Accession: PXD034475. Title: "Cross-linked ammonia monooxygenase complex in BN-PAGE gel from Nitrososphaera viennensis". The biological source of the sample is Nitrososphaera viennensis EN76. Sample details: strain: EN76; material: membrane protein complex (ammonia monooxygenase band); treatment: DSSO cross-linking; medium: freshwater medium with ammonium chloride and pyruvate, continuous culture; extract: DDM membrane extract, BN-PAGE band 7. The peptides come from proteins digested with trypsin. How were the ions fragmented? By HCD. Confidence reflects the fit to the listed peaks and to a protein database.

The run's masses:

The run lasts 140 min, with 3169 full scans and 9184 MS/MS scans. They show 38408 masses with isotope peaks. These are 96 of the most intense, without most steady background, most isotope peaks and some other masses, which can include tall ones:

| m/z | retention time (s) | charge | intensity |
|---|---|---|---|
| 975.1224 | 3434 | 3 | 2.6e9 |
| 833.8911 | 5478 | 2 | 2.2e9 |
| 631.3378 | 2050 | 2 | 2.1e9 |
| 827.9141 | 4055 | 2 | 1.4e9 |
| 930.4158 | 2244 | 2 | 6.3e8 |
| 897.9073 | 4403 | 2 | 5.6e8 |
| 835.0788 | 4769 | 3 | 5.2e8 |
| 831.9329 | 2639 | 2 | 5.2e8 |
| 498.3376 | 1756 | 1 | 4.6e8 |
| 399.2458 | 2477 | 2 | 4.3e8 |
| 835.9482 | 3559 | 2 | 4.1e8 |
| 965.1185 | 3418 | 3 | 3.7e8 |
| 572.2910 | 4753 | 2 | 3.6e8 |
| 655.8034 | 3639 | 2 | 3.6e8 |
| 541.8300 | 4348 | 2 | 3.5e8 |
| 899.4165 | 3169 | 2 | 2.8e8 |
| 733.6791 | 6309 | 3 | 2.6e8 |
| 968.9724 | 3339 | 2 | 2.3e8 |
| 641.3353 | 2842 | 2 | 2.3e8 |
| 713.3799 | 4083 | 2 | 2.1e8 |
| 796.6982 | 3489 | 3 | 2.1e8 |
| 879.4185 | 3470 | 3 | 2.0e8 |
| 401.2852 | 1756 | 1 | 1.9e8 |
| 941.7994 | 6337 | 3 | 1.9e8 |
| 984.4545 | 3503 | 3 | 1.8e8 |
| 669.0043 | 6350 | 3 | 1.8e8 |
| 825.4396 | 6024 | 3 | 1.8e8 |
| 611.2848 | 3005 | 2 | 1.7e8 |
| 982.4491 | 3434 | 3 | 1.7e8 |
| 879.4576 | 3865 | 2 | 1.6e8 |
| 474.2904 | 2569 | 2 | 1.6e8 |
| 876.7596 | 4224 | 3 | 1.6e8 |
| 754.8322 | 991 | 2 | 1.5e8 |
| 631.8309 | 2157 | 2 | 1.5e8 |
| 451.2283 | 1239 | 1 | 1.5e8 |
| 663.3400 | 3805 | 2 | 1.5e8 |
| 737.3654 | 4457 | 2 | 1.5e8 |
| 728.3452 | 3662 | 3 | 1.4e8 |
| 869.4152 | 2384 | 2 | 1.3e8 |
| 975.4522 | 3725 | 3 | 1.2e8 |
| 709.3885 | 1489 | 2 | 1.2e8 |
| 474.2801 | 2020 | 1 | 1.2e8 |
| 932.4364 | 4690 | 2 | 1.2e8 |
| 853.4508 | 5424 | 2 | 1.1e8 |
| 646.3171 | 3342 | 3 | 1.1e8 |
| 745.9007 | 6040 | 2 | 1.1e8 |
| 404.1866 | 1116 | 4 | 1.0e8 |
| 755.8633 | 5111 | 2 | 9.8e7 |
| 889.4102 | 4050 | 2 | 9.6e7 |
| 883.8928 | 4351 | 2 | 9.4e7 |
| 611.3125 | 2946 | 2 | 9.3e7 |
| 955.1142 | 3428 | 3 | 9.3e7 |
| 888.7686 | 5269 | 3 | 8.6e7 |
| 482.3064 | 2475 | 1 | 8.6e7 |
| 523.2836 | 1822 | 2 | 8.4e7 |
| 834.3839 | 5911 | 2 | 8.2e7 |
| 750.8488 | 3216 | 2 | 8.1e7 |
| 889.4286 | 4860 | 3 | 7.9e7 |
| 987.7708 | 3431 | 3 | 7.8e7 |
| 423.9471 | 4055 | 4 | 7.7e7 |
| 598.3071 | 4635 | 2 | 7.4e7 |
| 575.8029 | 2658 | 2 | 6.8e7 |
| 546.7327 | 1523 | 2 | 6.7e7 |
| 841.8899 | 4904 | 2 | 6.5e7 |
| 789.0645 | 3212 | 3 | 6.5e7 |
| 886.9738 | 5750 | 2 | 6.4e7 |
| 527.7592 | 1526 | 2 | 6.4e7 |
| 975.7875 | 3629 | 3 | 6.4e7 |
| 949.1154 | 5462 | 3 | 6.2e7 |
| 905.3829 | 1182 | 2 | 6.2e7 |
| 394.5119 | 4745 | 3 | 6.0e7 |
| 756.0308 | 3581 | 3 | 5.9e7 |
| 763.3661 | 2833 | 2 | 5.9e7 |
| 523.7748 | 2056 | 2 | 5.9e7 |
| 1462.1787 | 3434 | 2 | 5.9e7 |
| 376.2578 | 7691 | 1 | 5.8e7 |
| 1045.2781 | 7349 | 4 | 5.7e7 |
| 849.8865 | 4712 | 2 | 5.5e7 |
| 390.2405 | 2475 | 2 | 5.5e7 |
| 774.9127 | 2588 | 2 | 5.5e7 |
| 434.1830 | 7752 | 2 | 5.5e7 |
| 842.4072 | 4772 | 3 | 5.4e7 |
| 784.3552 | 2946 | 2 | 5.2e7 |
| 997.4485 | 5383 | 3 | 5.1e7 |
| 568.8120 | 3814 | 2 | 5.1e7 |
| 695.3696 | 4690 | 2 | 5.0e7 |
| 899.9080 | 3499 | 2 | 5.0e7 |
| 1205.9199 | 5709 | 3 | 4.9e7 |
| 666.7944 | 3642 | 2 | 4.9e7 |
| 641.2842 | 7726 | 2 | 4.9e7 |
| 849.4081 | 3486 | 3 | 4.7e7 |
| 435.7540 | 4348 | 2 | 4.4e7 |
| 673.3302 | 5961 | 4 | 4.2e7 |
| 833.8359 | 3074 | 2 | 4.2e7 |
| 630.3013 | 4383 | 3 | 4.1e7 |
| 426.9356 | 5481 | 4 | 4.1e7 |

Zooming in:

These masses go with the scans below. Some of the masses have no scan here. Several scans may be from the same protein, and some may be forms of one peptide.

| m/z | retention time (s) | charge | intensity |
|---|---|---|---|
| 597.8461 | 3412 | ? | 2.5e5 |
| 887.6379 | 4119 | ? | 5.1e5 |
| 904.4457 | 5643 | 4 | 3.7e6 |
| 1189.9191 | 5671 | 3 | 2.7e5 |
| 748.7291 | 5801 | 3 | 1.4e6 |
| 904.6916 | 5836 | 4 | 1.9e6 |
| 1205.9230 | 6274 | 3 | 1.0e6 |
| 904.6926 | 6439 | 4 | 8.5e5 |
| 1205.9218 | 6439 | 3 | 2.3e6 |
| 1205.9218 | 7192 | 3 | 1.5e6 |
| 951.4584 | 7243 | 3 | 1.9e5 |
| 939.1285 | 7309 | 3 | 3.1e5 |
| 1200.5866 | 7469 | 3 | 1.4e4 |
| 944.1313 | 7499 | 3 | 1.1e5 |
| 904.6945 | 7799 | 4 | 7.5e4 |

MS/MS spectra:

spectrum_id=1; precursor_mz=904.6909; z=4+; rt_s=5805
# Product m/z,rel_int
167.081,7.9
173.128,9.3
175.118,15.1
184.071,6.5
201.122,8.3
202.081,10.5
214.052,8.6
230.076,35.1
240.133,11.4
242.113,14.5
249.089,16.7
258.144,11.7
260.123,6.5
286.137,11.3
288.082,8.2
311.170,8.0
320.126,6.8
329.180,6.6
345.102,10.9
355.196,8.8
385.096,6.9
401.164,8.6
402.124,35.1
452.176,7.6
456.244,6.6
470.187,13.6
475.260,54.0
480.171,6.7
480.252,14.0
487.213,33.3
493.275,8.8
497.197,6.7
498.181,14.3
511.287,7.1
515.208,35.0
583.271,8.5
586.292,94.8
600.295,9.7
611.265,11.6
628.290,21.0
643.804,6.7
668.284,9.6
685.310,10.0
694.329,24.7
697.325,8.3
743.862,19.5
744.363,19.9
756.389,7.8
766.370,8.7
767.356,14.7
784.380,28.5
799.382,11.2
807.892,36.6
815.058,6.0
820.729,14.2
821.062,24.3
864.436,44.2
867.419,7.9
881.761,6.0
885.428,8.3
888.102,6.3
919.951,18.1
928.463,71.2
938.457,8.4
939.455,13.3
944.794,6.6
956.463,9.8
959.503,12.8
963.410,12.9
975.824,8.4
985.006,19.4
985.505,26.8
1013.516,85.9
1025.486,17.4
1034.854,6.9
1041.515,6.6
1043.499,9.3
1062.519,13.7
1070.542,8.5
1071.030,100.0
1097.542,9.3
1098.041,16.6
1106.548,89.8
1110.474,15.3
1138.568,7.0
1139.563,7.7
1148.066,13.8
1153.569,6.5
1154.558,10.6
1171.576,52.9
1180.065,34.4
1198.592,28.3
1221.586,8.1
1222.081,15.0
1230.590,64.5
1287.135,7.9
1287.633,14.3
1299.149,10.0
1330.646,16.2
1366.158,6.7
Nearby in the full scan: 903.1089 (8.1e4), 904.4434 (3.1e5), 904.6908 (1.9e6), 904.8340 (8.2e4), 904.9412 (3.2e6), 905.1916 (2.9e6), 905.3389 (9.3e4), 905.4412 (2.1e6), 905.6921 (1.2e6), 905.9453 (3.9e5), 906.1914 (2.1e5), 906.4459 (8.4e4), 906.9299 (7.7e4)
Labelled peaks: 173.128 (int VT-CO); 175.118 (y1); 201.122 (int VT); 202.081 (a2); 230.076 (b2); 240.133 (int GVT-H2O); 242.113 (int TAS-H2O); 249.089 (int TM(ox)); 258.144 (int GVT); 260.123 (int TAS); 286.137 (int DGL); 288.082 (int DDG); 311.170 (int QVT-H2O); 320.126 (int TM(ox)A); 329.180 (int QVT); 345.102 (b3); 385.096 (b4-NH3); 401.164 (int DDGL); 402.124 (b4); 475.260 (y4); 480.252 (y8++); 487.213 (a5); 497.197 (b5-H2O); 498.181 (b5-NH3); 515.208 (b5); 586.292 (y10++); 600.295 (a6); 611.265 (b6-NH3); 628.290 (b6); 643.804 (y11++); 668.284 (b7-NH3); 685.310 (b7); 694.329 (y12++); 697.325 (int PDRNVD); 743.862 (y13++); 744.363 (y13++ 13C); 756.389 (a8); 766.370 (b8-H2O); 767.356 (b8-NH3); 784.380 (b8); 799.382 (y14-NH3++); 807.892 (y14++); 820.729 (y22+++); 821.062 (y22+++ 13C); 864.436 (y15++); 867.419 (b9-H2O); 885.428 (b9); 919.951 (y16-NH3++); 928.463 (y16++); 938.457 (b10-H2O); 944.794 (y26+++); 956.463 (b10); 959.503 (y8); 985.006 (y17++); 985.505 (y17++ 13C); 1013.516 (y18++); 1025.486 (b11-H2O); 1043.499 (b11); 1062.519 (y19-NH3++); 1071.030 (y19++); 1097.542 (y20-H2O++); 1098.041 (y20-NH3++); 1106.548 (y20++); 1138.568 (b12-H2O); 1139.563 (b12-NH3); 1148.066 (y21-CH4SO++); 1153.569 (y10-H2O); 1154.558 (y10-NH3); 1171.576 (y10); 1180.065 (y21++); 1198.592 (y22-CH4SO++); 1221.586 (y22-H2O++); 1222.081 (y22-NH3++); 1230.590 (y22++); 1287.135 (y23++); 1287.633 (y23++ 13C); 1330.646 (y24++); 1366.158 (y25++)
Rank 1: NDDGLLGVTASITM(ox)AN(deam)GIQLQVTDPDRNVDTAQR
How sure: 99%
From: Uncharacterized protein (NVIE_016740, A0A060HS03)

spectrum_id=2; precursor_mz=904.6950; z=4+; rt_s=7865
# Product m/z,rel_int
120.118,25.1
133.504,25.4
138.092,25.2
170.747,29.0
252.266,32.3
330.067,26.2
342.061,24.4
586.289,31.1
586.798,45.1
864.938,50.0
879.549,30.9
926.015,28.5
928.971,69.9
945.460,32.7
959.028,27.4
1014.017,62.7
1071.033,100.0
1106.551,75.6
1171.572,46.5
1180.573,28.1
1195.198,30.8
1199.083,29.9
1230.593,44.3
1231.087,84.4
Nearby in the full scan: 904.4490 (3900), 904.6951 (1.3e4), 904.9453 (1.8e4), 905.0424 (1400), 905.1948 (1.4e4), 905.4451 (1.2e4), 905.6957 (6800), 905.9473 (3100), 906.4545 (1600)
Labelled peaks: 586.798 (y10++); 864.938 (y15++); 928.971 (y16++); 1014.017 (y18++); 1071.033 (y19++); 1106.551 (y20++); 1171.572 (y21-NH3++); 1230.593 (y22++); 1231.087 (y22++ 13C)
Rank 1: NDDGLLGVTASITM(ox)ANGIQLQVTDPDRN(deam)VDTAQR
How sure: 25%
Also possible: NDDGLLGVTASITM(ox)ANGIQLQ(deam)VTDPDRNVDTAQR (25%); something unlisted (50%)
The peaks do not settle the modification site.
From: Uncharacterized protein (NVIE_016740, A0A060HS03), if the peptide is right

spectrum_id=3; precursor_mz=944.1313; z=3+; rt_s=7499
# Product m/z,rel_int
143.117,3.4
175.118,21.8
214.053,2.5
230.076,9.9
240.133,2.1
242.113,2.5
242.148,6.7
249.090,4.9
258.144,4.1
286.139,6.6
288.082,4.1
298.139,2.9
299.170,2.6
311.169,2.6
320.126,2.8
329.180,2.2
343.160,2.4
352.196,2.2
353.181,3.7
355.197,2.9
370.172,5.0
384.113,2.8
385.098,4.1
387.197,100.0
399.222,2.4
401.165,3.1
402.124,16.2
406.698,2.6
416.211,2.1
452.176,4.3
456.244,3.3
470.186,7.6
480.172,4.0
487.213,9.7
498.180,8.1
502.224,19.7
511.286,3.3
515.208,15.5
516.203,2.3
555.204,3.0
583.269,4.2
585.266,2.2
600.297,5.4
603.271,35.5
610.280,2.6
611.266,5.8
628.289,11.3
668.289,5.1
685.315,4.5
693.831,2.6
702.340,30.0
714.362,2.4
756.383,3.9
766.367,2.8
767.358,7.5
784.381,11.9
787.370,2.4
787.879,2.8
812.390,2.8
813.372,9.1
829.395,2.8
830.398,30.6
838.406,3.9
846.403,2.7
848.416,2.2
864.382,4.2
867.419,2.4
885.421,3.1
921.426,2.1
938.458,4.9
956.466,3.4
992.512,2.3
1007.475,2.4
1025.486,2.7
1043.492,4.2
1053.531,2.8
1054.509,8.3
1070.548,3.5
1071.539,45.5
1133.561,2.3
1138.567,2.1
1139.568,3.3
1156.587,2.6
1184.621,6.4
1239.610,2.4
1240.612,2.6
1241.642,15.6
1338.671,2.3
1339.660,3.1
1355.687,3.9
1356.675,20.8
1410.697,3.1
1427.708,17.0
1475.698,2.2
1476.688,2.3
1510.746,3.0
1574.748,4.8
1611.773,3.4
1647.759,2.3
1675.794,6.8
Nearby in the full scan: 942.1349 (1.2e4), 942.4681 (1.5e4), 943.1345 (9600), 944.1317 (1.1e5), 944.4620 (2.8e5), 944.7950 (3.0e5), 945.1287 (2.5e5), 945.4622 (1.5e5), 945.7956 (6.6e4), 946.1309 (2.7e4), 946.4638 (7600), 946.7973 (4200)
Compared with scan 1, the neutral mass is about 785.36 Da lighter. Recurring here: that scan's b5, b6, b7, b8, b9, b10, b11 and y1.
Labelled peaks: 175.118 (y1); 230.076 (b2); 240.133 (int GVT-H2O); 242.148 (int IQ); 249.090 (int TM(ox)); 258.144 (int GVT); 286.139 (int DGL); 288.082 (int DDG); 299.170 (int GIQ); 311.169 (int QVT-H2O); 320.126 (int TM(ox)A); 329.180 (int QVT); 343.160 (y6-NH3++); 370.172 (y3-NH3); 384.113 (b4-H2O); 385.098 (b4-NH3); 387.197 (y3); 399.222 (int DGLL); 401.165 (int DDGL); 402.124 (b4); 406.698 (y7-H2O++); 487.213 (a5); 498.180 (b5-NH3); 502.224 (y4); 515.208 (b5); 585.266 (y5-H2O); 600.297 (a6); 603.271 (y5); 610.280 (b6-H2O); 611.266 (b6-NH3); 628.289 (b6); 668.289 (b7-NH3); 685.315 (b7); 702.340 (y6); 756.383 (a8); 766.367 (b8-H2O); 767.358 (b8-NH3); 784.381 (b8); 812.390 (y7-H2O); 813.372 (y7-NH3); 829.395 (y15-NH3++); 830.398 (y7); 867.419 (b9-H2O); 885.421 (b9); 938.458 (precursor-NH3+++); 956.466 (b10); 1025.486 (b11-H2O); 1043.492 (b11); 1053.531 (y9-H2O); 1054.509 (y9-NH3); 1071.539 (y9); 1138.567 (b12-H2O); 1156.587 (b12); 1184.621 (y10); 1239.610 (b13-H2O); 1240.612 (b13-NH3); 1241.642 (y11); 1338.671 (y12-NH3); 1355.687 (y12); 1475.698 (b15)
Rank 1: NDDGLLGVTASITM(ox)ANGIQLQVTDPDR
How sure: 99%
From: Uncharacterized protein (NVIE_016740, A0A060HS03)

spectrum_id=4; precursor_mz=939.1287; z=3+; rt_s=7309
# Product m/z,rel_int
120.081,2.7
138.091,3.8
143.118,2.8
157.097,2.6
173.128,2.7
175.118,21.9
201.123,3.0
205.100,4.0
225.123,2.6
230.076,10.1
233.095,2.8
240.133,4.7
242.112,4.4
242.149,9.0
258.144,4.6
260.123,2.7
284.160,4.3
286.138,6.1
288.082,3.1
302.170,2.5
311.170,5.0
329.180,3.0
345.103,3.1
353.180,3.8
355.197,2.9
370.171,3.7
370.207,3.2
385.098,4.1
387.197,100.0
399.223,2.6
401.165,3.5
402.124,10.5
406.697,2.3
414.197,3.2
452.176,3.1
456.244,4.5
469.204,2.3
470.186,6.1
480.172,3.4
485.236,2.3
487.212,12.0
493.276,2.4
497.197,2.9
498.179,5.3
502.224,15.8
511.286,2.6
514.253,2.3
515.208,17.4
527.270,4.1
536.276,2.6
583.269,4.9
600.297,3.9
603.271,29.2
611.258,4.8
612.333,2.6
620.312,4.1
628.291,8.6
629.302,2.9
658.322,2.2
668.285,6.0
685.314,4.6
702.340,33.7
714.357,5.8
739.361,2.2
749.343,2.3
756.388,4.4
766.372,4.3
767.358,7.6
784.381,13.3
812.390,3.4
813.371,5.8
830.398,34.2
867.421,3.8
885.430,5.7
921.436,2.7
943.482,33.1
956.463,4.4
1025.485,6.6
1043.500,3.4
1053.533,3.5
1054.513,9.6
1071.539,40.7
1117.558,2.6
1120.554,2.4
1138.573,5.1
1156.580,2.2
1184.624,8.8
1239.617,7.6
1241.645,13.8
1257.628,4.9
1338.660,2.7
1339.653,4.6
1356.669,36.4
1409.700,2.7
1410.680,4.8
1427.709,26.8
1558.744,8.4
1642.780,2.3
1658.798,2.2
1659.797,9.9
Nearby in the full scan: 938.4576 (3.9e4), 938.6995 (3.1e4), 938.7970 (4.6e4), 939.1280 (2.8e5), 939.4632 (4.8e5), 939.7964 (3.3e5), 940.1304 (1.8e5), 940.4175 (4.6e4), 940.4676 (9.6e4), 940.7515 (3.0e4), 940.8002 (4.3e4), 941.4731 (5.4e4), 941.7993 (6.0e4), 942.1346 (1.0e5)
Compared with scan 3, this peptide measures about 15.01 Da lighter. Recurring here: scan 3's y3, y4, y5, y6, y7, y9, y10 and y11.
Labelled peaks: 157.097 (int GV); 173.128 (int VT-CO); 175.118 (y1); 201.123 (int VT); 205.100 (int TM-CO); 230.076 (b2); 233.095 (int TM); 240.133 (int GVT-H2O); 242.112 (int TAS-H2O); 242.149 (int IQ); 258.144 (int GVT); 260.123 (int TAS); 284.160 (int SIT-H2O); 286.138 (int DGL); 288.082 (int DDG); 302.170 (int SIT); 311.170 (int QVT-H2O); 329.180 (int QVT); 345.103 (b3); 370.171 (y3-NH3); 370.207 (int QLQ); 385.098 (b4-NH3); 387.197 (y3); 399.223 (int DGLL); 401.165 (int DDGL); 402.124 (b4); 406.697 (y7-H2O++); 414.197 (int N(deam)GIQ); 487.212 (a5); 497.197 (b5-H2O); 498.179 (b5-NH3); 502.224 (y4); 515.208 (b5); 527.270 (y9-H2O++); 536.276 (y9++); 600.297 (a6); 603.271 (y5); 628.291 (b6); 668.285 (b7-NH3); 685.314 (b7); 702.340 (y6); 714.357 (y13++); 756.388 (a8); 766.372 (b8-H2O); 767.358 (b8-NH3); 784.381 (b8); 812.390 (y7-H2O); 813.371 (y7-NH3); 830.398 (y7); 867.421 (b9-H2O); 885.430 (b9); 943.482 (y8); 956.463 (b10); 1025.485 (b11-H2O); 1043.500 (b11); 1053.533 (y9-H2O); 1054.513 (y9-NH3); 1071.539 (y9); 1138.573 (b12-H2O); 1156.580 (b12); 1184.624 (y10); 1239.617 (b13-H2O); 1241.645 (y11); 1257.628 (b13); 1338.660 (y12-H2O); 1339.653 (y12-NH3); 1356.669 (y12); 1409.700 (y13-H2O); 1410.680 (y13-NH3); 1427.709 (y13); 1558.744 (y14); 1642.780 (y15-NH3); 1659.797 (y15)
Rank 1: NDDGLLGVTASITMAN(deam)GIQLQVTDPDR
How sure: 99%
From: Uncharacterized protein (NVIE_016740, A0A060HS03)

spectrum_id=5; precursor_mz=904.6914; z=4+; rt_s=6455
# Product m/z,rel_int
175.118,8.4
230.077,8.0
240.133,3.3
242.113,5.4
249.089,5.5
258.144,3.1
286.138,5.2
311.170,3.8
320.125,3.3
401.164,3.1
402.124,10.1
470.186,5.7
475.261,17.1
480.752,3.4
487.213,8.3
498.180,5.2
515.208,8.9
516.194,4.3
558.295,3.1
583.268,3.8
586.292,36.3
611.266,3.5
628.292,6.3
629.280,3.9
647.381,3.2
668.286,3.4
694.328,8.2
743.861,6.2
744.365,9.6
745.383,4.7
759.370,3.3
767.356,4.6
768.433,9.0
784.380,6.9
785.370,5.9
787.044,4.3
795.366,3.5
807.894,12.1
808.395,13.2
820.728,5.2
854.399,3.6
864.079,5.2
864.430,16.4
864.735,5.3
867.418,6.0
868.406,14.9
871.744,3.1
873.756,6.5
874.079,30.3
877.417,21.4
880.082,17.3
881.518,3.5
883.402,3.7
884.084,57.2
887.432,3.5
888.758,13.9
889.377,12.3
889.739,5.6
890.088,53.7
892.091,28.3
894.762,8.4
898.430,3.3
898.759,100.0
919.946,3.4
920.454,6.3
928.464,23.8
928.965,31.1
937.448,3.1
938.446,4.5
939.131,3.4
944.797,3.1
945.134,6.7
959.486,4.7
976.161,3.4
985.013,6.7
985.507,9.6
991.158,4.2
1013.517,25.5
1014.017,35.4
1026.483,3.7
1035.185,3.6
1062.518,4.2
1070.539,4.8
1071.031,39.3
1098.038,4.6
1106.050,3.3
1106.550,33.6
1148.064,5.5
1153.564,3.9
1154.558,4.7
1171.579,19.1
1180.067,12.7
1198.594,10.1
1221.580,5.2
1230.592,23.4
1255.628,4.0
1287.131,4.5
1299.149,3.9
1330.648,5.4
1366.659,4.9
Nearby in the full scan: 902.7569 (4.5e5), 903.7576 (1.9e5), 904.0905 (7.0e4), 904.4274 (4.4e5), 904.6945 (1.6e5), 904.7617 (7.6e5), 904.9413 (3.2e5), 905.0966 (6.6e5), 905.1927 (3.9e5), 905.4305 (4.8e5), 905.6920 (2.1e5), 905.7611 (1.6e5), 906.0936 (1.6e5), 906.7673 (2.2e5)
Same precursor as scan 1, but 11 min later. Shared peaks include that scan's y19++, y20++, y21++, y22++, y22+++, y23++, y24++ and y26+++.
Labelled peaks: 175.118 (y1); 230.077 (b2); 240.133 (int GVT-H2O); 249.089 (int TM(ox)); 258.144 (int GVT); 286.138 (int DGL); 320.125 (int TM(ox)A); 401.164 (int DDGL); 402.124 (b4); 475.261 (y4); 487.213 (a5); 498.180 (b5-NH3); 515.208 (b5); 586.292 (y10++); 611.266 (b6-NH3); 628.292 (b6); 668.286 (b7-NH3); 694.328 (y12++); 743.861 (y13++); 744.365 (y13++ 13C); 767.356 (b8-NH3); 784.380 (b8); 787.044 (y21+++); 807.894 (y14++); 808.395 (y14++ 13C); 820.728 (y22+++); 864.430 (y15++); 867.418 (b9-H2O); 868.406 (b9-NH3); 887.432 (y24+++); 919.946 (y16-NH3++); 920.454 (y16-NH3++ 13C); 928.464 (y16++); 928.965 (y16++ 13C); 944.797 (y26+++); 945.134 (y26+++ 13C); 985.013 (y17++); 985.507 (y17++ 13C); 1013.517 (y18++); 1014.017 (y18++ 13C); 1062.518 (y19-NH3++); 1071.031 (y19++); 1098.038 (y20-NH3++); 1106.550 (y20++); 1148.064 (y21-CH4SO++); 1153.564 (y10-H2O); 1154.558 (y10-NH3); 1171.579 (y10); 1180.067 (y21++); 1198.594 (y22-CH4SO++); 1221.580 (y22-H2O++); 1230.592 (y22++); 1287.131 (y23++); 1330.648 (y24++)
Rank 1: NDDGLLGVTASITM(ox)AN(deam)GIQLQVTDPDRNVDTAQR
How sure: 98%
From: Uncharacterized protein (NVIE_016740, A0A060HS03)

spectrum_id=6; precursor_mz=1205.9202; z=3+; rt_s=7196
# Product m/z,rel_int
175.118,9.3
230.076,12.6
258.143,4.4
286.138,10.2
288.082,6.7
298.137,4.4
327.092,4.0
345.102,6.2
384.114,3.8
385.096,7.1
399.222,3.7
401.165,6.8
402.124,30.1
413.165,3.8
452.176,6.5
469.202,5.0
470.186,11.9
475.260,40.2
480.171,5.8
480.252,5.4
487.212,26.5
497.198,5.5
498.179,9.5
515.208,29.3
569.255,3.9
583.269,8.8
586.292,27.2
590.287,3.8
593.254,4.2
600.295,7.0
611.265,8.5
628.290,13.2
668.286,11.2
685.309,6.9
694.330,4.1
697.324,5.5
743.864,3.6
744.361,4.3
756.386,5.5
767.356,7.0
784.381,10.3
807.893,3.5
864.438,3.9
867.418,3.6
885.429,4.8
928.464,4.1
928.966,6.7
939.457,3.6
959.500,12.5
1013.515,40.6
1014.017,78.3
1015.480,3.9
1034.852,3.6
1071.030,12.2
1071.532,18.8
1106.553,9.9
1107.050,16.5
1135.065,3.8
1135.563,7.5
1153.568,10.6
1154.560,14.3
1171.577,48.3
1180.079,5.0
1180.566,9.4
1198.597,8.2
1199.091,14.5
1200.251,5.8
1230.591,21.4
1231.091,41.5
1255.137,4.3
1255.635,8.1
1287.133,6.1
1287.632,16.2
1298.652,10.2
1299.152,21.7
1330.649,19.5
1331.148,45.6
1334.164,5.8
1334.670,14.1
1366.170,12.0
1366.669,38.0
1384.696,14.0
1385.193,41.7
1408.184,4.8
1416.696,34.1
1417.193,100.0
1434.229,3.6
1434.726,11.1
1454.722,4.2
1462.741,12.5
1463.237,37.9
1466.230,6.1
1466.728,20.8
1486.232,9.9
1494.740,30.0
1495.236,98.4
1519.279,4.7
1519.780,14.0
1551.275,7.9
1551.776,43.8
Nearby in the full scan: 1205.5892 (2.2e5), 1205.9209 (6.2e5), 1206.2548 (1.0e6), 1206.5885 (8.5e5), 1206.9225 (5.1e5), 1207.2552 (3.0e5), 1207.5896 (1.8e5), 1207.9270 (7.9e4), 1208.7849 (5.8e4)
The same neutral mass as scan 5, at another charge, but 12 min later. Shared peaks include that scan's y15++, y16++, y18++, y19++, y20++, y22++, y23++ and y24++.
Labelled peaks: 175.118 (y1); 230.076 (b2); 258.143 (int GVT); 286.138 (int DGL); 288.082 (int DDG); 327.092 (b3-H2O); 345.102 (b3); 384.114 (b4-H2O); 385.096 (b4-NH3); 399.222 (int DGLL); 401.165 (int DDGL); 402.124 (b4); 475.260 (y4); 480.252 (y8++); 487.212 (a5); 497.198 (b5-H2O); 498.179 (b5-NH3); 515.208 (b5); 586.292 (y10++); 590.287 (y5); 600.295 (a6); 611.265 (b6-NH3); 628.290 (b6); 668.286 (b7-NH3); 685.309 (b7); 694.330 (y12++); 697.324 (int PDRNVD); 743.864 (y13++); 744.361 (y13++ 13C); 756.386 (a8); 767.356 (b8-NH3); 784.381 (b8); 807.893 (y14++); 864.438 (y15++); 867.418 (b9-H2O); 885.429 (b9); 928.464 (y16++); 928.966 (y16++ 13C); 959.500 (y8); 1013.515 (y18++); 1014.017 (y18++ 13C); 1071.030 (y19++); 1071.532 (y19++ 13C); 1106.553 (y20++); 1107.050 (y20++ 13C); 1153.568 (y10-H2O); 1154.560 (y10-NH3); 1171.577 (y10); 1198.597 (y22-CH4SO++); 1199.091 (y22-CH4SO++ 13C); 1200.251 (precursor-NH3+++); 1230.591 (y22++); 1231.091 (y22++ 13C); 1255.137 (y23-CH4SO++); 1255.635 (y23-CH4SO++ 13C); 1287.133 (y23++); 1287.632 (y23++ 13C); 1298.652 (y24-CH4SO++); 1299.152 (y24-CH4SO++ 13C); 1330.649 (y24++); 1331.148 (y24++ 13C); 1334.164 (y25-CH4SO++); 1334.670 (y25-CH4SO++ 13C); 1366.170 (y25++); 1366.669 (y25++ 13C); 1384.696 (y26-CH4SO++); 1385.193 (y26-CH4SO++ 13C); 1408.184 (y26-NH3++); 1416.696 (y26++); 1417.193 (y26++ 13C); 1434.229 (y27-CH4SO++); 1434.726 (y27-CH4SO++ 13C); 1462.741 (y28-CH4SO++); 1463.237 (y28-CH4SO++ 13C); 1466.230 (y27++); 1486.232 (y28-NH3++); 1494.740 (y28++); 1495.236 (y28++ 13C); 1519.279 (y29-CH4SO++); 1519.780 (y29-CH4SO++ 13C); 1551.275 (y29++)
Rank 1: NDDGLLGVTASITM(ox)AN(deam)GIQLQVTDPDRNVDTAQR
How sure: 99%
From: Uncharacterized protein (NVIE_016740, A0A060HS03)

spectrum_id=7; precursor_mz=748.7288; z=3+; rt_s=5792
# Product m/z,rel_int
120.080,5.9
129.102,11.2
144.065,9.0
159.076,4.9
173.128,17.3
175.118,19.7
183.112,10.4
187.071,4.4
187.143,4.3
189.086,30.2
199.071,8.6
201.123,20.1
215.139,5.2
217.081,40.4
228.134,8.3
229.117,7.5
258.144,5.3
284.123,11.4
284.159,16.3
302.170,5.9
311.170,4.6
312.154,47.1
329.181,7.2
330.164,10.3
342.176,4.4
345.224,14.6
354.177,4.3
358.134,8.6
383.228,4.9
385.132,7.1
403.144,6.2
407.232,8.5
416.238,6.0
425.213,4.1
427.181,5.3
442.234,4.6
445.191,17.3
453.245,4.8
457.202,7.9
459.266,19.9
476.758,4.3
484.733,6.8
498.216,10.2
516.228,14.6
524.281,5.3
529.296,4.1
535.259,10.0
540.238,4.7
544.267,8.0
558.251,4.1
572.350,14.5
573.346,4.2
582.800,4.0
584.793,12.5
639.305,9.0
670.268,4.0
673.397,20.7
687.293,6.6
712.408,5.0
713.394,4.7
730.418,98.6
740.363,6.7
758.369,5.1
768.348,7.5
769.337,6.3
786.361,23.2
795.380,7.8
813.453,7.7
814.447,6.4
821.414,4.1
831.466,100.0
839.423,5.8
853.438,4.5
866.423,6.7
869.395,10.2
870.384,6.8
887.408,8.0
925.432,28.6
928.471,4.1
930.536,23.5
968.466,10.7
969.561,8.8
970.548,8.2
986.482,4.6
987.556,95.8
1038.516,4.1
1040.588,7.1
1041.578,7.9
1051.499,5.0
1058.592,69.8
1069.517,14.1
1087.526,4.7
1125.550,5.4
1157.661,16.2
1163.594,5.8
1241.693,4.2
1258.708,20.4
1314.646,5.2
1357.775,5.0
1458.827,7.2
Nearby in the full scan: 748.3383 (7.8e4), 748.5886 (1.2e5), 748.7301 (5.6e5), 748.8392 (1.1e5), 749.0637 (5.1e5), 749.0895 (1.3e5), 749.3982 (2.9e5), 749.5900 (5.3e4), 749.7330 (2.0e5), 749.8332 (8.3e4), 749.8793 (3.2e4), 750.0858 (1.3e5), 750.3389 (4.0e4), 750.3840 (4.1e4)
Labelled peaks: 159.076 (int TG); 173.128 (int VT-CO); 175.118 (y1); 183.112 (int VT-H2O); 187.071 (int DA); 187.143 (int TI-CO); 189.086 (a2); 199.071 (b2-H2O); 201.123 (int VT); 215.139 (int TI); 217.081 (b2); 228.134 (int LN); 229.117 (int ID); 258.144 (int GVT); 302.170 (a3); 311.170 (int TLN-H2O); 312.154 (b3-H2O); 329.181 (int TLN); 330.164 (b3); 342.176 (int AGNV); 345.224 (y3); 358.134 (int DAGN); 407.232 (y8-H2O++); 416.238 (y8++); 427.181 (b4-H2O); 445.191 (b4); 459.266 (y4); 498.216 (b5-H2O); 516.228 (b5); 572.350 (y5); 670.268 (b7-NH3); 673.397 (y6); 687.293 (b7); 712.408 (y7-H2O); 713.394 (y7-NH3); 730.418 (y7); 758.369 (a8); 768.348 (b8-H2O); 769.337 (b8-NH3); 786.361 (b8); 813.453 (y8-H2O); 814.447 (y8-NH3); 831.466 (y8); 869.395 (b9-H2O); 870.384 (b9-NH3); 887.408 (b9); 930.536 (y9); 968.466 (b10-H2O); 986.482 (b10); 987.556 (y10); 1040.588 (y11-H2O); 1058.592 (y11); 1069.517 (b11-H2O); 1087.526 (b11); 1157.661 (y12); 1258.708 (y13); 1314.646 (b14); 1357.775 (y14); 1458.827 (y15)
Rank 1: DTIDAGNVTVTVAGVTGTLNGIR
How sure: 99%
From: Uncharacterized protein (NVIE_016740, A0A060HS03)

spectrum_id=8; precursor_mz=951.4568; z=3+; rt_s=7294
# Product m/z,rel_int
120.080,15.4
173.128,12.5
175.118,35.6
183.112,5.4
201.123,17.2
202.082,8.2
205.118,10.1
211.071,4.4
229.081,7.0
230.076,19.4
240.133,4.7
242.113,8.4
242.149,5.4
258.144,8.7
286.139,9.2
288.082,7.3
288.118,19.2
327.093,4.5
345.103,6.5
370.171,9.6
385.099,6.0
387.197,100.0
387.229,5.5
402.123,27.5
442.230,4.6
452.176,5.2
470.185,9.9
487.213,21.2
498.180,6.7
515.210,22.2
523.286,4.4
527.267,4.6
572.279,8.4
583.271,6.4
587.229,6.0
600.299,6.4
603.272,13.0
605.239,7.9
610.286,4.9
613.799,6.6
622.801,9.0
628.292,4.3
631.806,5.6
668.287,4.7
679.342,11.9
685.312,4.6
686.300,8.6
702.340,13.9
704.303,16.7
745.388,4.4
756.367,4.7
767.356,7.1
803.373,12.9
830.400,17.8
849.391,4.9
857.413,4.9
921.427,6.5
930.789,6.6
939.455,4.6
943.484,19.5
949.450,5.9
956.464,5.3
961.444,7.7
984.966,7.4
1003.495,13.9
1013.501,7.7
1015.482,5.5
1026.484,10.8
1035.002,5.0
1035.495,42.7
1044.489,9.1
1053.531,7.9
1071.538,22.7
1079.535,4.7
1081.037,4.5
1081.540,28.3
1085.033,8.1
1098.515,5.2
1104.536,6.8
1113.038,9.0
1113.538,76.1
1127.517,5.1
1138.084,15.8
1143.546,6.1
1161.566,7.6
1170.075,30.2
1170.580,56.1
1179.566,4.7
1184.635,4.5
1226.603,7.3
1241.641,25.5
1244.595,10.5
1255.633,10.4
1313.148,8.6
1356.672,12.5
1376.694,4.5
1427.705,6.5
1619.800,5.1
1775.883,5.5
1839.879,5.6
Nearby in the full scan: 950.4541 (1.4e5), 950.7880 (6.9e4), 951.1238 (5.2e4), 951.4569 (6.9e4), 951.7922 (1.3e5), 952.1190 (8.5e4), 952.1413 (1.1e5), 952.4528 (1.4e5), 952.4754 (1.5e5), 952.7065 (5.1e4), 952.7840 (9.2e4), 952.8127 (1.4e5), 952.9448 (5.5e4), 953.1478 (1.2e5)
Labelled peaks: nothing assigned
Rank 1: not identified

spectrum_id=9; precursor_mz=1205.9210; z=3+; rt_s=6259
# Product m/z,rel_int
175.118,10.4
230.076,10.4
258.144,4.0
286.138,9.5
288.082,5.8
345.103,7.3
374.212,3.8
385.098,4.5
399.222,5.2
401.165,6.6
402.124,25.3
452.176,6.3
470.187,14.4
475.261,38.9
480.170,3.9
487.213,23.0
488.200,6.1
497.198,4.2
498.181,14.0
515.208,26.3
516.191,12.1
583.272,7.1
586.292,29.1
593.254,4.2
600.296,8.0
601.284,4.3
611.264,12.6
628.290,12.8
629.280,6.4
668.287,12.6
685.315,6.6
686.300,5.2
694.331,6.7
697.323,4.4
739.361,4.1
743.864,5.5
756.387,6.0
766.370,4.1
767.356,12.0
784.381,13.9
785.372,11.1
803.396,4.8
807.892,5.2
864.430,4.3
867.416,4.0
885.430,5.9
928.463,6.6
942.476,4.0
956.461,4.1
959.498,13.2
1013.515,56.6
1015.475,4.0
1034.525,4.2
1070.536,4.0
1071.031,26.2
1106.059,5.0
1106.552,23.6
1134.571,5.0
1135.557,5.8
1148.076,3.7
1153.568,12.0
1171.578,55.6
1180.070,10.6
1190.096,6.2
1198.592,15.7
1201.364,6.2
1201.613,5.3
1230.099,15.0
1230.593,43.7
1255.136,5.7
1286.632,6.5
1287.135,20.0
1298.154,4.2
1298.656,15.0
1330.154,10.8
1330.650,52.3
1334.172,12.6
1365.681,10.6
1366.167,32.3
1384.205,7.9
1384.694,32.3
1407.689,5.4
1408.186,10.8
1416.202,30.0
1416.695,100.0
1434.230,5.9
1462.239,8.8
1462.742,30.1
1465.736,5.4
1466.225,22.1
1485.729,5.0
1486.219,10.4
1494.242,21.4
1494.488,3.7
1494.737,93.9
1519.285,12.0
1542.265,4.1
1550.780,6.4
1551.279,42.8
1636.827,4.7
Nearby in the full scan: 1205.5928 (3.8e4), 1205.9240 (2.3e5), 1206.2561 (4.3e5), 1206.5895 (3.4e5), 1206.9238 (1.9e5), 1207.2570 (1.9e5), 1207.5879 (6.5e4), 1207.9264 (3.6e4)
Same precursor as scan 6, but 16 min earlier. Shared peaks include scan 6's y22++, y23++, y24++, y25++, y26++, y27++, y28++ and y29++.
Labelled peaks: 175.118 (y1); 230.076 (b2); 258.144 (int GVT); 286.138 (int DGL); 288.082 (int DDG); 345.103 (b3); 374.212 (y3); 385.098 (b4-NH3); 399.222 (int DGLL); 401.165 (int DDGL); 402.124 (b4); 475.261 (y4); 487.213 (a5); 497.198 (b5-H2O); 498.181 (b5-NH3); 515.208 (b5); 586.292 (y10++); 600.296 (a6); 611.264 (b6-NH3); 628.290 (b6); 668.287 (b7-NH3); 685.315 (b7); 694.331 (y12++); 697.323 (int PDRNVD); 743.864 (y13++); 756.387 (a8); 766.370 (b8-H2O); 767.356 (b8-NH3); 784.381 (b8); 803.396 (y7); 807.892 (y14++); 864.430 (y15++); 867.416 (b9-H2O); 885.430 (b9); 928.463 (y16++); 942.476 (y8-NH3); 956.461 (b10); 959.498 (y8); 1013.515 (y18++); 1071.031 (y19++); 1106.552 (y20++); 1153.568 (y10-H2O); 1171.578 (y10); 1180.070 (y21++); 1198.592 (y22-CH4SO++); 1230.593 (y22++); 1255.136 (y23-CH4SO++); 1287.135 (y23++); 1298.656 (y24-CH4SO++); 1330.650 (y24++); 1334.172 (y25-CH4SO++); 1366.167 (y25++); 1384.694 (y26-CH4SO++); 1407.689 (y26-H2O++); 1408.186 (y26-NH3++); 1416.695 (y26++); 1434.230 (y27-CH4SO++); 1462.742 (y28-CH4SO++); 1466.225 (y27++); 1485.729 (y28-H2O++); 1486.219 (y28-NH3++); 1494.737 (y28++); 1519.285 (y29-CH4SO++); 1542.265 (y29-H2O++); 1551.279 (y29++)
Rank 1: NDDGLLGVTASITM(ox)AN(deam)GIQLQVTDPDRNVDTAQR
How sure: 99%
From: Uncharacterized protein (NVIE_016740, A0A060HS03)

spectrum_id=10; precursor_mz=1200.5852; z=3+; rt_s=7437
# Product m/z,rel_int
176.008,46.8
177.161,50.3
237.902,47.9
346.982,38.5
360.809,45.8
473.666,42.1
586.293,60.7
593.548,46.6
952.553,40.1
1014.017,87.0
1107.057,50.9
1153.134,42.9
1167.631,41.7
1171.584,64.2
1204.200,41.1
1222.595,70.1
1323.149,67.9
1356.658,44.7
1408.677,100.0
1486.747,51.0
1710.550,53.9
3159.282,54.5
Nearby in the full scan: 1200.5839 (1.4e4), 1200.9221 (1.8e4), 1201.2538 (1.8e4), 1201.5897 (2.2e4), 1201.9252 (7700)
Labelled peaks: 586.293 (y10++); 1171.584 (y10); 1222.595 (y22++)
Rank 1: NDDGLLGVTASITMAN(deam)GIQLQVTDPDRNVDTAQR
How sure: 15%
Also possible: NDDGLLGVTASITMANGIQLQ(deam)VTDPDRNVDTAQR (10%); NDDGLLGVTASITMANGIQ(deam)LQVTDPDRNVDTAQR (10%); something unlisted (65%)
The peaks do not settle the modification site.
From: Uncharacterized protein (NVIE_016740, A0A060HS03), if the peptide is right

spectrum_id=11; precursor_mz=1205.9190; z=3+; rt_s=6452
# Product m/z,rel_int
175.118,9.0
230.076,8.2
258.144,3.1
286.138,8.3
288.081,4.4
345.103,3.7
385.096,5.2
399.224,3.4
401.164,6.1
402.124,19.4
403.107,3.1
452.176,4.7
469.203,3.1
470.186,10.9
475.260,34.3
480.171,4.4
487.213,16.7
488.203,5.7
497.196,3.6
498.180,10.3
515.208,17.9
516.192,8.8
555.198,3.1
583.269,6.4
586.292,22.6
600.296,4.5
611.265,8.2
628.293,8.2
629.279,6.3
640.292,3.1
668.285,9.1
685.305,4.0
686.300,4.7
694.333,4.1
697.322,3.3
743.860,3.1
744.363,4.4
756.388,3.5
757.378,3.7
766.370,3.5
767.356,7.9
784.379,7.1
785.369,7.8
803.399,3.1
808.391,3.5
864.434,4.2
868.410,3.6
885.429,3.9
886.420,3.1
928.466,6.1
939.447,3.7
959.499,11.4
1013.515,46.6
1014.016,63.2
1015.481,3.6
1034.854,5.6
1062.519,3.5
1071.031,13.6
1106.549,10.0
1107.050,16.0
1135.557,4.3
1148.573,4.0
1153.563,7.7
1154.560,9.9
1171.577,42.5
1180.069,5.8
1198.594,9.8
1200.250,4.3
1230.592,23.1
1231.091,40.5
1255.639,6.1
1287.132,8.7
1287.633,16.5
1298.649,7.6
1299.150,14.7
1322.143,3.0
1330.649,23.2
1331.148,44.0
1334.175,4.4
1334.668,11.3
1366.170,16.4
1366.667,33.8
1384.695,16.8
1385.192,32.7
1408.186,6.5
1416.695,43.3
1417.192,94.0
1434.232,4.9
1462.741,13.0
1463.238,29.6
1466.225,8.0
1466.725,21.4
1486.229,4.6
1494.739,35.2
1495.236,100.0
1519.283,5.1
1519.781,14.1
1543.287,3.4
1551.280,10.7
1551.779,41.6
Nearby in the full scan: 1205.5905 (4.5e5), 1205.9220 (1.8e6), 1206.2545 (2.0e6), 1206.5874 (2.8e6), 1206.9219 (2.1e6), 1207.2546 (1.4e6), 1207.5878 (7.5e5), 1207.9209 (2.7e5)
Same neutral mass as scan 1, in a different charge state, but 11 min later. The peaks in common include that scan's y18++, y19++, y20++, y21++, y22++, y23++, y24++ and y25++.
Labelled peaks: 175.118 (y1); 230.076 (b2); 258.144 (int GVT); 286.138 (int DGL); 288.081 (int DDG); 345.103 (b3); 385.096 (b4-NH3); 399.224 (int DGLL); 401.164 (int DDGL); 402.124 (b4); 475.260 (y4); 487.213 (a5); 497.196 (b5-H2O); 498.180 (b5-NH3); 515.208 (b5); 586.292 (y10++); 600.296 (a6); 611.265 (b6-NH3); 628.293 (b6); 668.285 (b7-NH3); 694.333 (y12++); 697.322 (int PDRNVD); 743.860 (y13++); 744.363 (y13++ 13C); 756.388 (a8); 766.370 (b8-H2O); 767.356 (b8-NH3); 784.379 (b8); 803.399 (y7); 864.434 (y15++); 868.410 (b9-NH3); 885.429 (b9); 928.466 (y16++); 939.447 (b10-NH3); 959.499 (y8); 1013.515 (y18++); 1014.016 (y18++ 13C); 1062.519 (y19-NH3++); 1071.031 (y19++); 1106.549 (y20++); 1107.050 (y20++ 13C); 1153.563 (y10-H2O); 1154.560 (y10-NH3); 1171.577 (y10); 1180.069 (y21++); 1198.594 (y22-CH4SO++); 1200.250 (precursor-NH3+++); 1230.592 (y22++); 1231.091 (y22++ 13C); 1287.132 (y23++); 1287.633 (y23++ 13C); 1298.649 (y24-CH4SO++); 1299.150 (y24-CH4SO++ 13C); 1322.143 (y24-NH3++); 1330.649 (y24++); 1331.148 (y24++ 13C); 1334.175 (y25-CH4SO++); 1334.668 (y25-CH4SO++ 13C); 1366.170 (y25++); 1366.667 (y25++ 13C); 1384.695 (y26-CH4SO++); 1385.192 (y26-CH4SO++ 13C); 1408.186 (y26-NH3++); 1416.695 (y26++); 1417.192 (y26++ 13C); 1434.232 (y27-CH4SO++); 1462.741 (y28-CH4SO++); 1463.238 (y28-CH4SO++ 13C); 1466.225 (y27++); 1466.725 (y27++ 13C); 1486.229 (y28-NH3++); 1494.739 (y28++); 1495.236 (y28++ 13C); 1519.283 (y29-CH4SO++); 1519.781 (y29-CH4SO++ 13C); 1551.280 (y29++)
Rank 1: NDDGLLGVTASITM(ox)AN(deam)GIQLQVTDPDRNVDTAQR
How sure: 98%
From: Uncharacterized protein (NVIE_016740, A0A060HS03)

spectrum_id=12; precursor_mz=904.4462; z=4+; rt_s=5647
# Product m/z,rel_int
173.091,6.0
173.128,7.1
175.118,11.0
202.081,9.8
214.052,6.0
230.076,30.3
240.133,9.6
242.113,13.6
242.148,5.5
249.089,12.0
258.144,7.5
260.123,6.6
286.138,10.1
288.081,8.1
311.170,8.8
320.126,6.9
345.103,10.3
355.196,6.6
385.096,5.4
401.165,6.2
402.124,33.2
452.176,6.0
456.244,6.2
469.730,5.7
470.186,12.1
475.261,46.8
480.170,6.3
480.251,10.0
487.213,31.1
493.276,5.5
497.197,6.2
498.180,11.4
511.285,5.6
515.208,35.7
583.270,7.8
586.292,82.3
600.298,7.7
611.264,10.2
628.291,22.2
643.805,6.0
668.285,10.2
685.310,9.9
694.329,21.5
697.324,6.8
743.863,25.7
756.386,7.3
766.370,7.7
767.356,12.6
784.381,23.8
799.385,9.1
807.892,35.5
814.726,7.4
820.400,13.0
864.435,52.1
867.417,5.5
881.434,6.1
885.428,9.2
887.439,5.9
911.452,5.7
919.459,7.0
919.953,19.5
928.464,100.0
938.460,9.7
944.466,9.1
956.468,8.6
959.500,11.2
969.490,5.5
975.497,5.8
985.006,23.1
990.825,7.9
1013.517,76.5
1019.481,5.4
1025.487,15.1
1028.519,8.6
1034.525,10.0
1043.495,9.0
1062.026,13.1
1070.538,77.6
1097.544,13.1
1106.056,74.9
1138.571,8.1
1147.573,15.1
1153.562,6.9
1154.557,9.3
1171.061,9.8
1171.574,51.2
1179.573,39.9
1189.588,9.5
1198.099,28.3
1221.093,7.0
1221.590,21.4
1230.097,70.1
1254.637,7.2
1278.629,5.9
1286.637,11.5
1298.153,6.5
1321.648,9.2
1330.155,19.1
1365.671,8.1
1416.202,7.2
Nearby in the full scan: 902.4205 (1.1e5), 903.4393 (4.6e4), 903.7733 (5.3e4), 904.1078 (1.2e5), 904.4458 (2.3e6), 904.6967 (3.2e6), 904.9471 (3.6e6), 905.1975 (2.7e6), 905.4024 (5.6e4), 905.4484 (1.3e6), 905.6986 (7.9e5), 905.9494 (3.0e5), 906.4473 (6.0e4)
Against scan 1, this peptide measures about 0.98 Da lighter. The peaks in common include scan 1's y11++, y12++, y13++, y14++, y15++, y16++, y17++ and y18++. Moved by the same mass, divided by the ion's charge: scan 1's y19++ to 1070.538, y20++ to 1106.056, y21++ to 1179.573, y22++ to 1230.097, y22+++ to 820.400.
Labelled peaks: 173.091 (int TA); 175.118 (y1); 202.081 (a2); 230.076 (b2); 240.133 (int GVT-H2O); 242.113 (int TAS-H2O); 242.148 (int IQ); 249.089 (int TM(ox)); 258.144 (int GVT); 260.123 (int TAS); 286.138 (int DGL); 288.081 (int DDG); 320.126 (int TM(ox)A); 345.103 (b3); 385.096 (b4-NH3); 401.165 (int DDGL); 402.124 (b4); 475.261 (y4); 480.251 (y8++); 487.213 (a5); 497.197 (b5-H2O); 498.180 (b5-NH3); 515.208 (b5); 586.292 (y10++); 600.298 (a6); 611.264 (b6-NH3); 628.291 (b6); 643.805 (y11++); 668.285 (b7-NH3); 685.310 (b7); 694.329 (y12++); 697.324 (int PDRNVD); 743.863 (y13++); 756.386 (a8); 766.370 (b8-H2O); 767.356 (b8-NH3); 784.381 (b8); 799.385 (y14-NH3++); 807.892 (y14++); 820.400 (y22+++); 864.435 (y15++); 867.417 (b9-H2O); 885.428 (b9); 919.459 (y16-H2O++); 919.953 (y16-NH3++); 928.464 (y16++); 938.460 (b10-H2O); 944.466 (y26+++); 956.468 (b10); 959.500 (y8); 985.006 (y17++); 1013.517 (y18++); 1025.487 (b11-H2O); 1043.495 (b11); 1062.026 (y19-NH3++); 1070.538 (y19++); 1097.544 (y20-NH3++); 1106.056 (y20++); 1138.571 (b12-H2O); 1147.573 (y21-CH4SO++); 1153.562 (y10-H2O); 1154.557 (y10-NH3); 1171.061 (y21-NH3++); 1171.574 (y10); 1179.573 (y21++); 1198.099 (y22-CH4SO++); 1221.093 (y22-H2O++); 1221.590 (y22-NH3++); 1230.097 (y22++); 1254.637 (y23-CH4SO++); 1286.637 (y23++); 1298.153 (y24-CH4SO++); 1321.648 (y24-NH3++); 1330.155 (y24++); 1365.671 (y25++); 1416.202 (y26++)
Rank 1: NDDGLLGVTASITM(ox)ANGIQLQVTDPDRNVDTAQR
How sure: 99%
From: Uncharacterized protein (NVIE_016740, A0A060HS03)

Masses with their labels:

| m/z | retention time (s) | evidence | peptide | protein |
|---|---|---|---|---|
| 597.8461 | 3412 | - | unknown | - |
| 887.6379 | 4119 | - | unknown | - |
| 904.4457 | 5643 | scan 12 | NDDGLLGVTASITM(ox)ANGIQLQVTDPDRNVDTAQR | Uncharacterized protein (A0A060HS03) |
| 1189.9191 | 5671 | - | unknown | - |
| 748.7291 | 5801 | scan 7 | DTIDAGNVTVTVAGVTGTLNGIR | Uncharacterized protein (A0A060HS03) |
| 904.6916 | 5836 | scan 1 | NDDGLLGVTASITM(ox)AN(deam)GIQLQVTDPDRNVDTAQR | Uncharacterized protein (A0A060HS03) |
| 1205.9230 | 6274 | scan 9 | NDDGLLGVTASITM(ox)AN(deam)GIQLQVTDPDRNVDTAQR | Uncharacterized protein (A0A060HS03) |
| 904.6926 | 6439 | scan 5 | NDDGLLGVTASITM(ox)AN(deam)GIQLQVTDPDRNVDTAQR | Uncharacterized protein (A0A060HS03) |
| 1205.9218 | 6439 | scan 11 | NDDGLLGVTASITM(ox)AN(deam)GIQLQVTDPDRNVDTAQR | Uncharacterized protein (A0A060HS03) |
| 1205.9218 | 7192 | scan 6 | NDDGLLGVTASITM(ox)AN(deam)GIQLQVTDPDRNVDTAQR | Uncharacterized protein (A0A060HS03) |
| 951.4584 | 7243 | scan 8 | unknown | - |
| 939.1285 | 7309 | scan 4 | NDDGLLGVTASITMAN(deam)GIQLQVTDPDR | Uncharacterized protein (A0A060HS03) |
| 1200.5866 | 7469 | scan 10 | NDDGLLGVTASITMAN(deam)GIQLQVTDPDRNVDTAQR (only a guess) | Uncharacterized protein (A0A060HS03), if the peptide is right |
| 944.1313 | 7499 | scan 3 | NDDGLLGVTASITM(ox)ANGIQLQVTDPDR | Uncharacterized protein (A0A060HS03) |
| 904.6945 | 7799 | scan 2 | NDDGLLGVTASITM(ox)ANGIQLQVTDPDRN(deam)VDTAQR (only a guess) | Uncharacterized protein (A0A060HS03), if the peptide is right |

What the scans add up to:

- Scans 1, 3, 4, 5, 6, 7, 9, 11 and 12: 3 peptides of Uncharacterized protein (NVIE_016740, A0A060HS03). These scans cover residues 328-384 of its 1202 residues. Scans 2 and 10 may belong here too.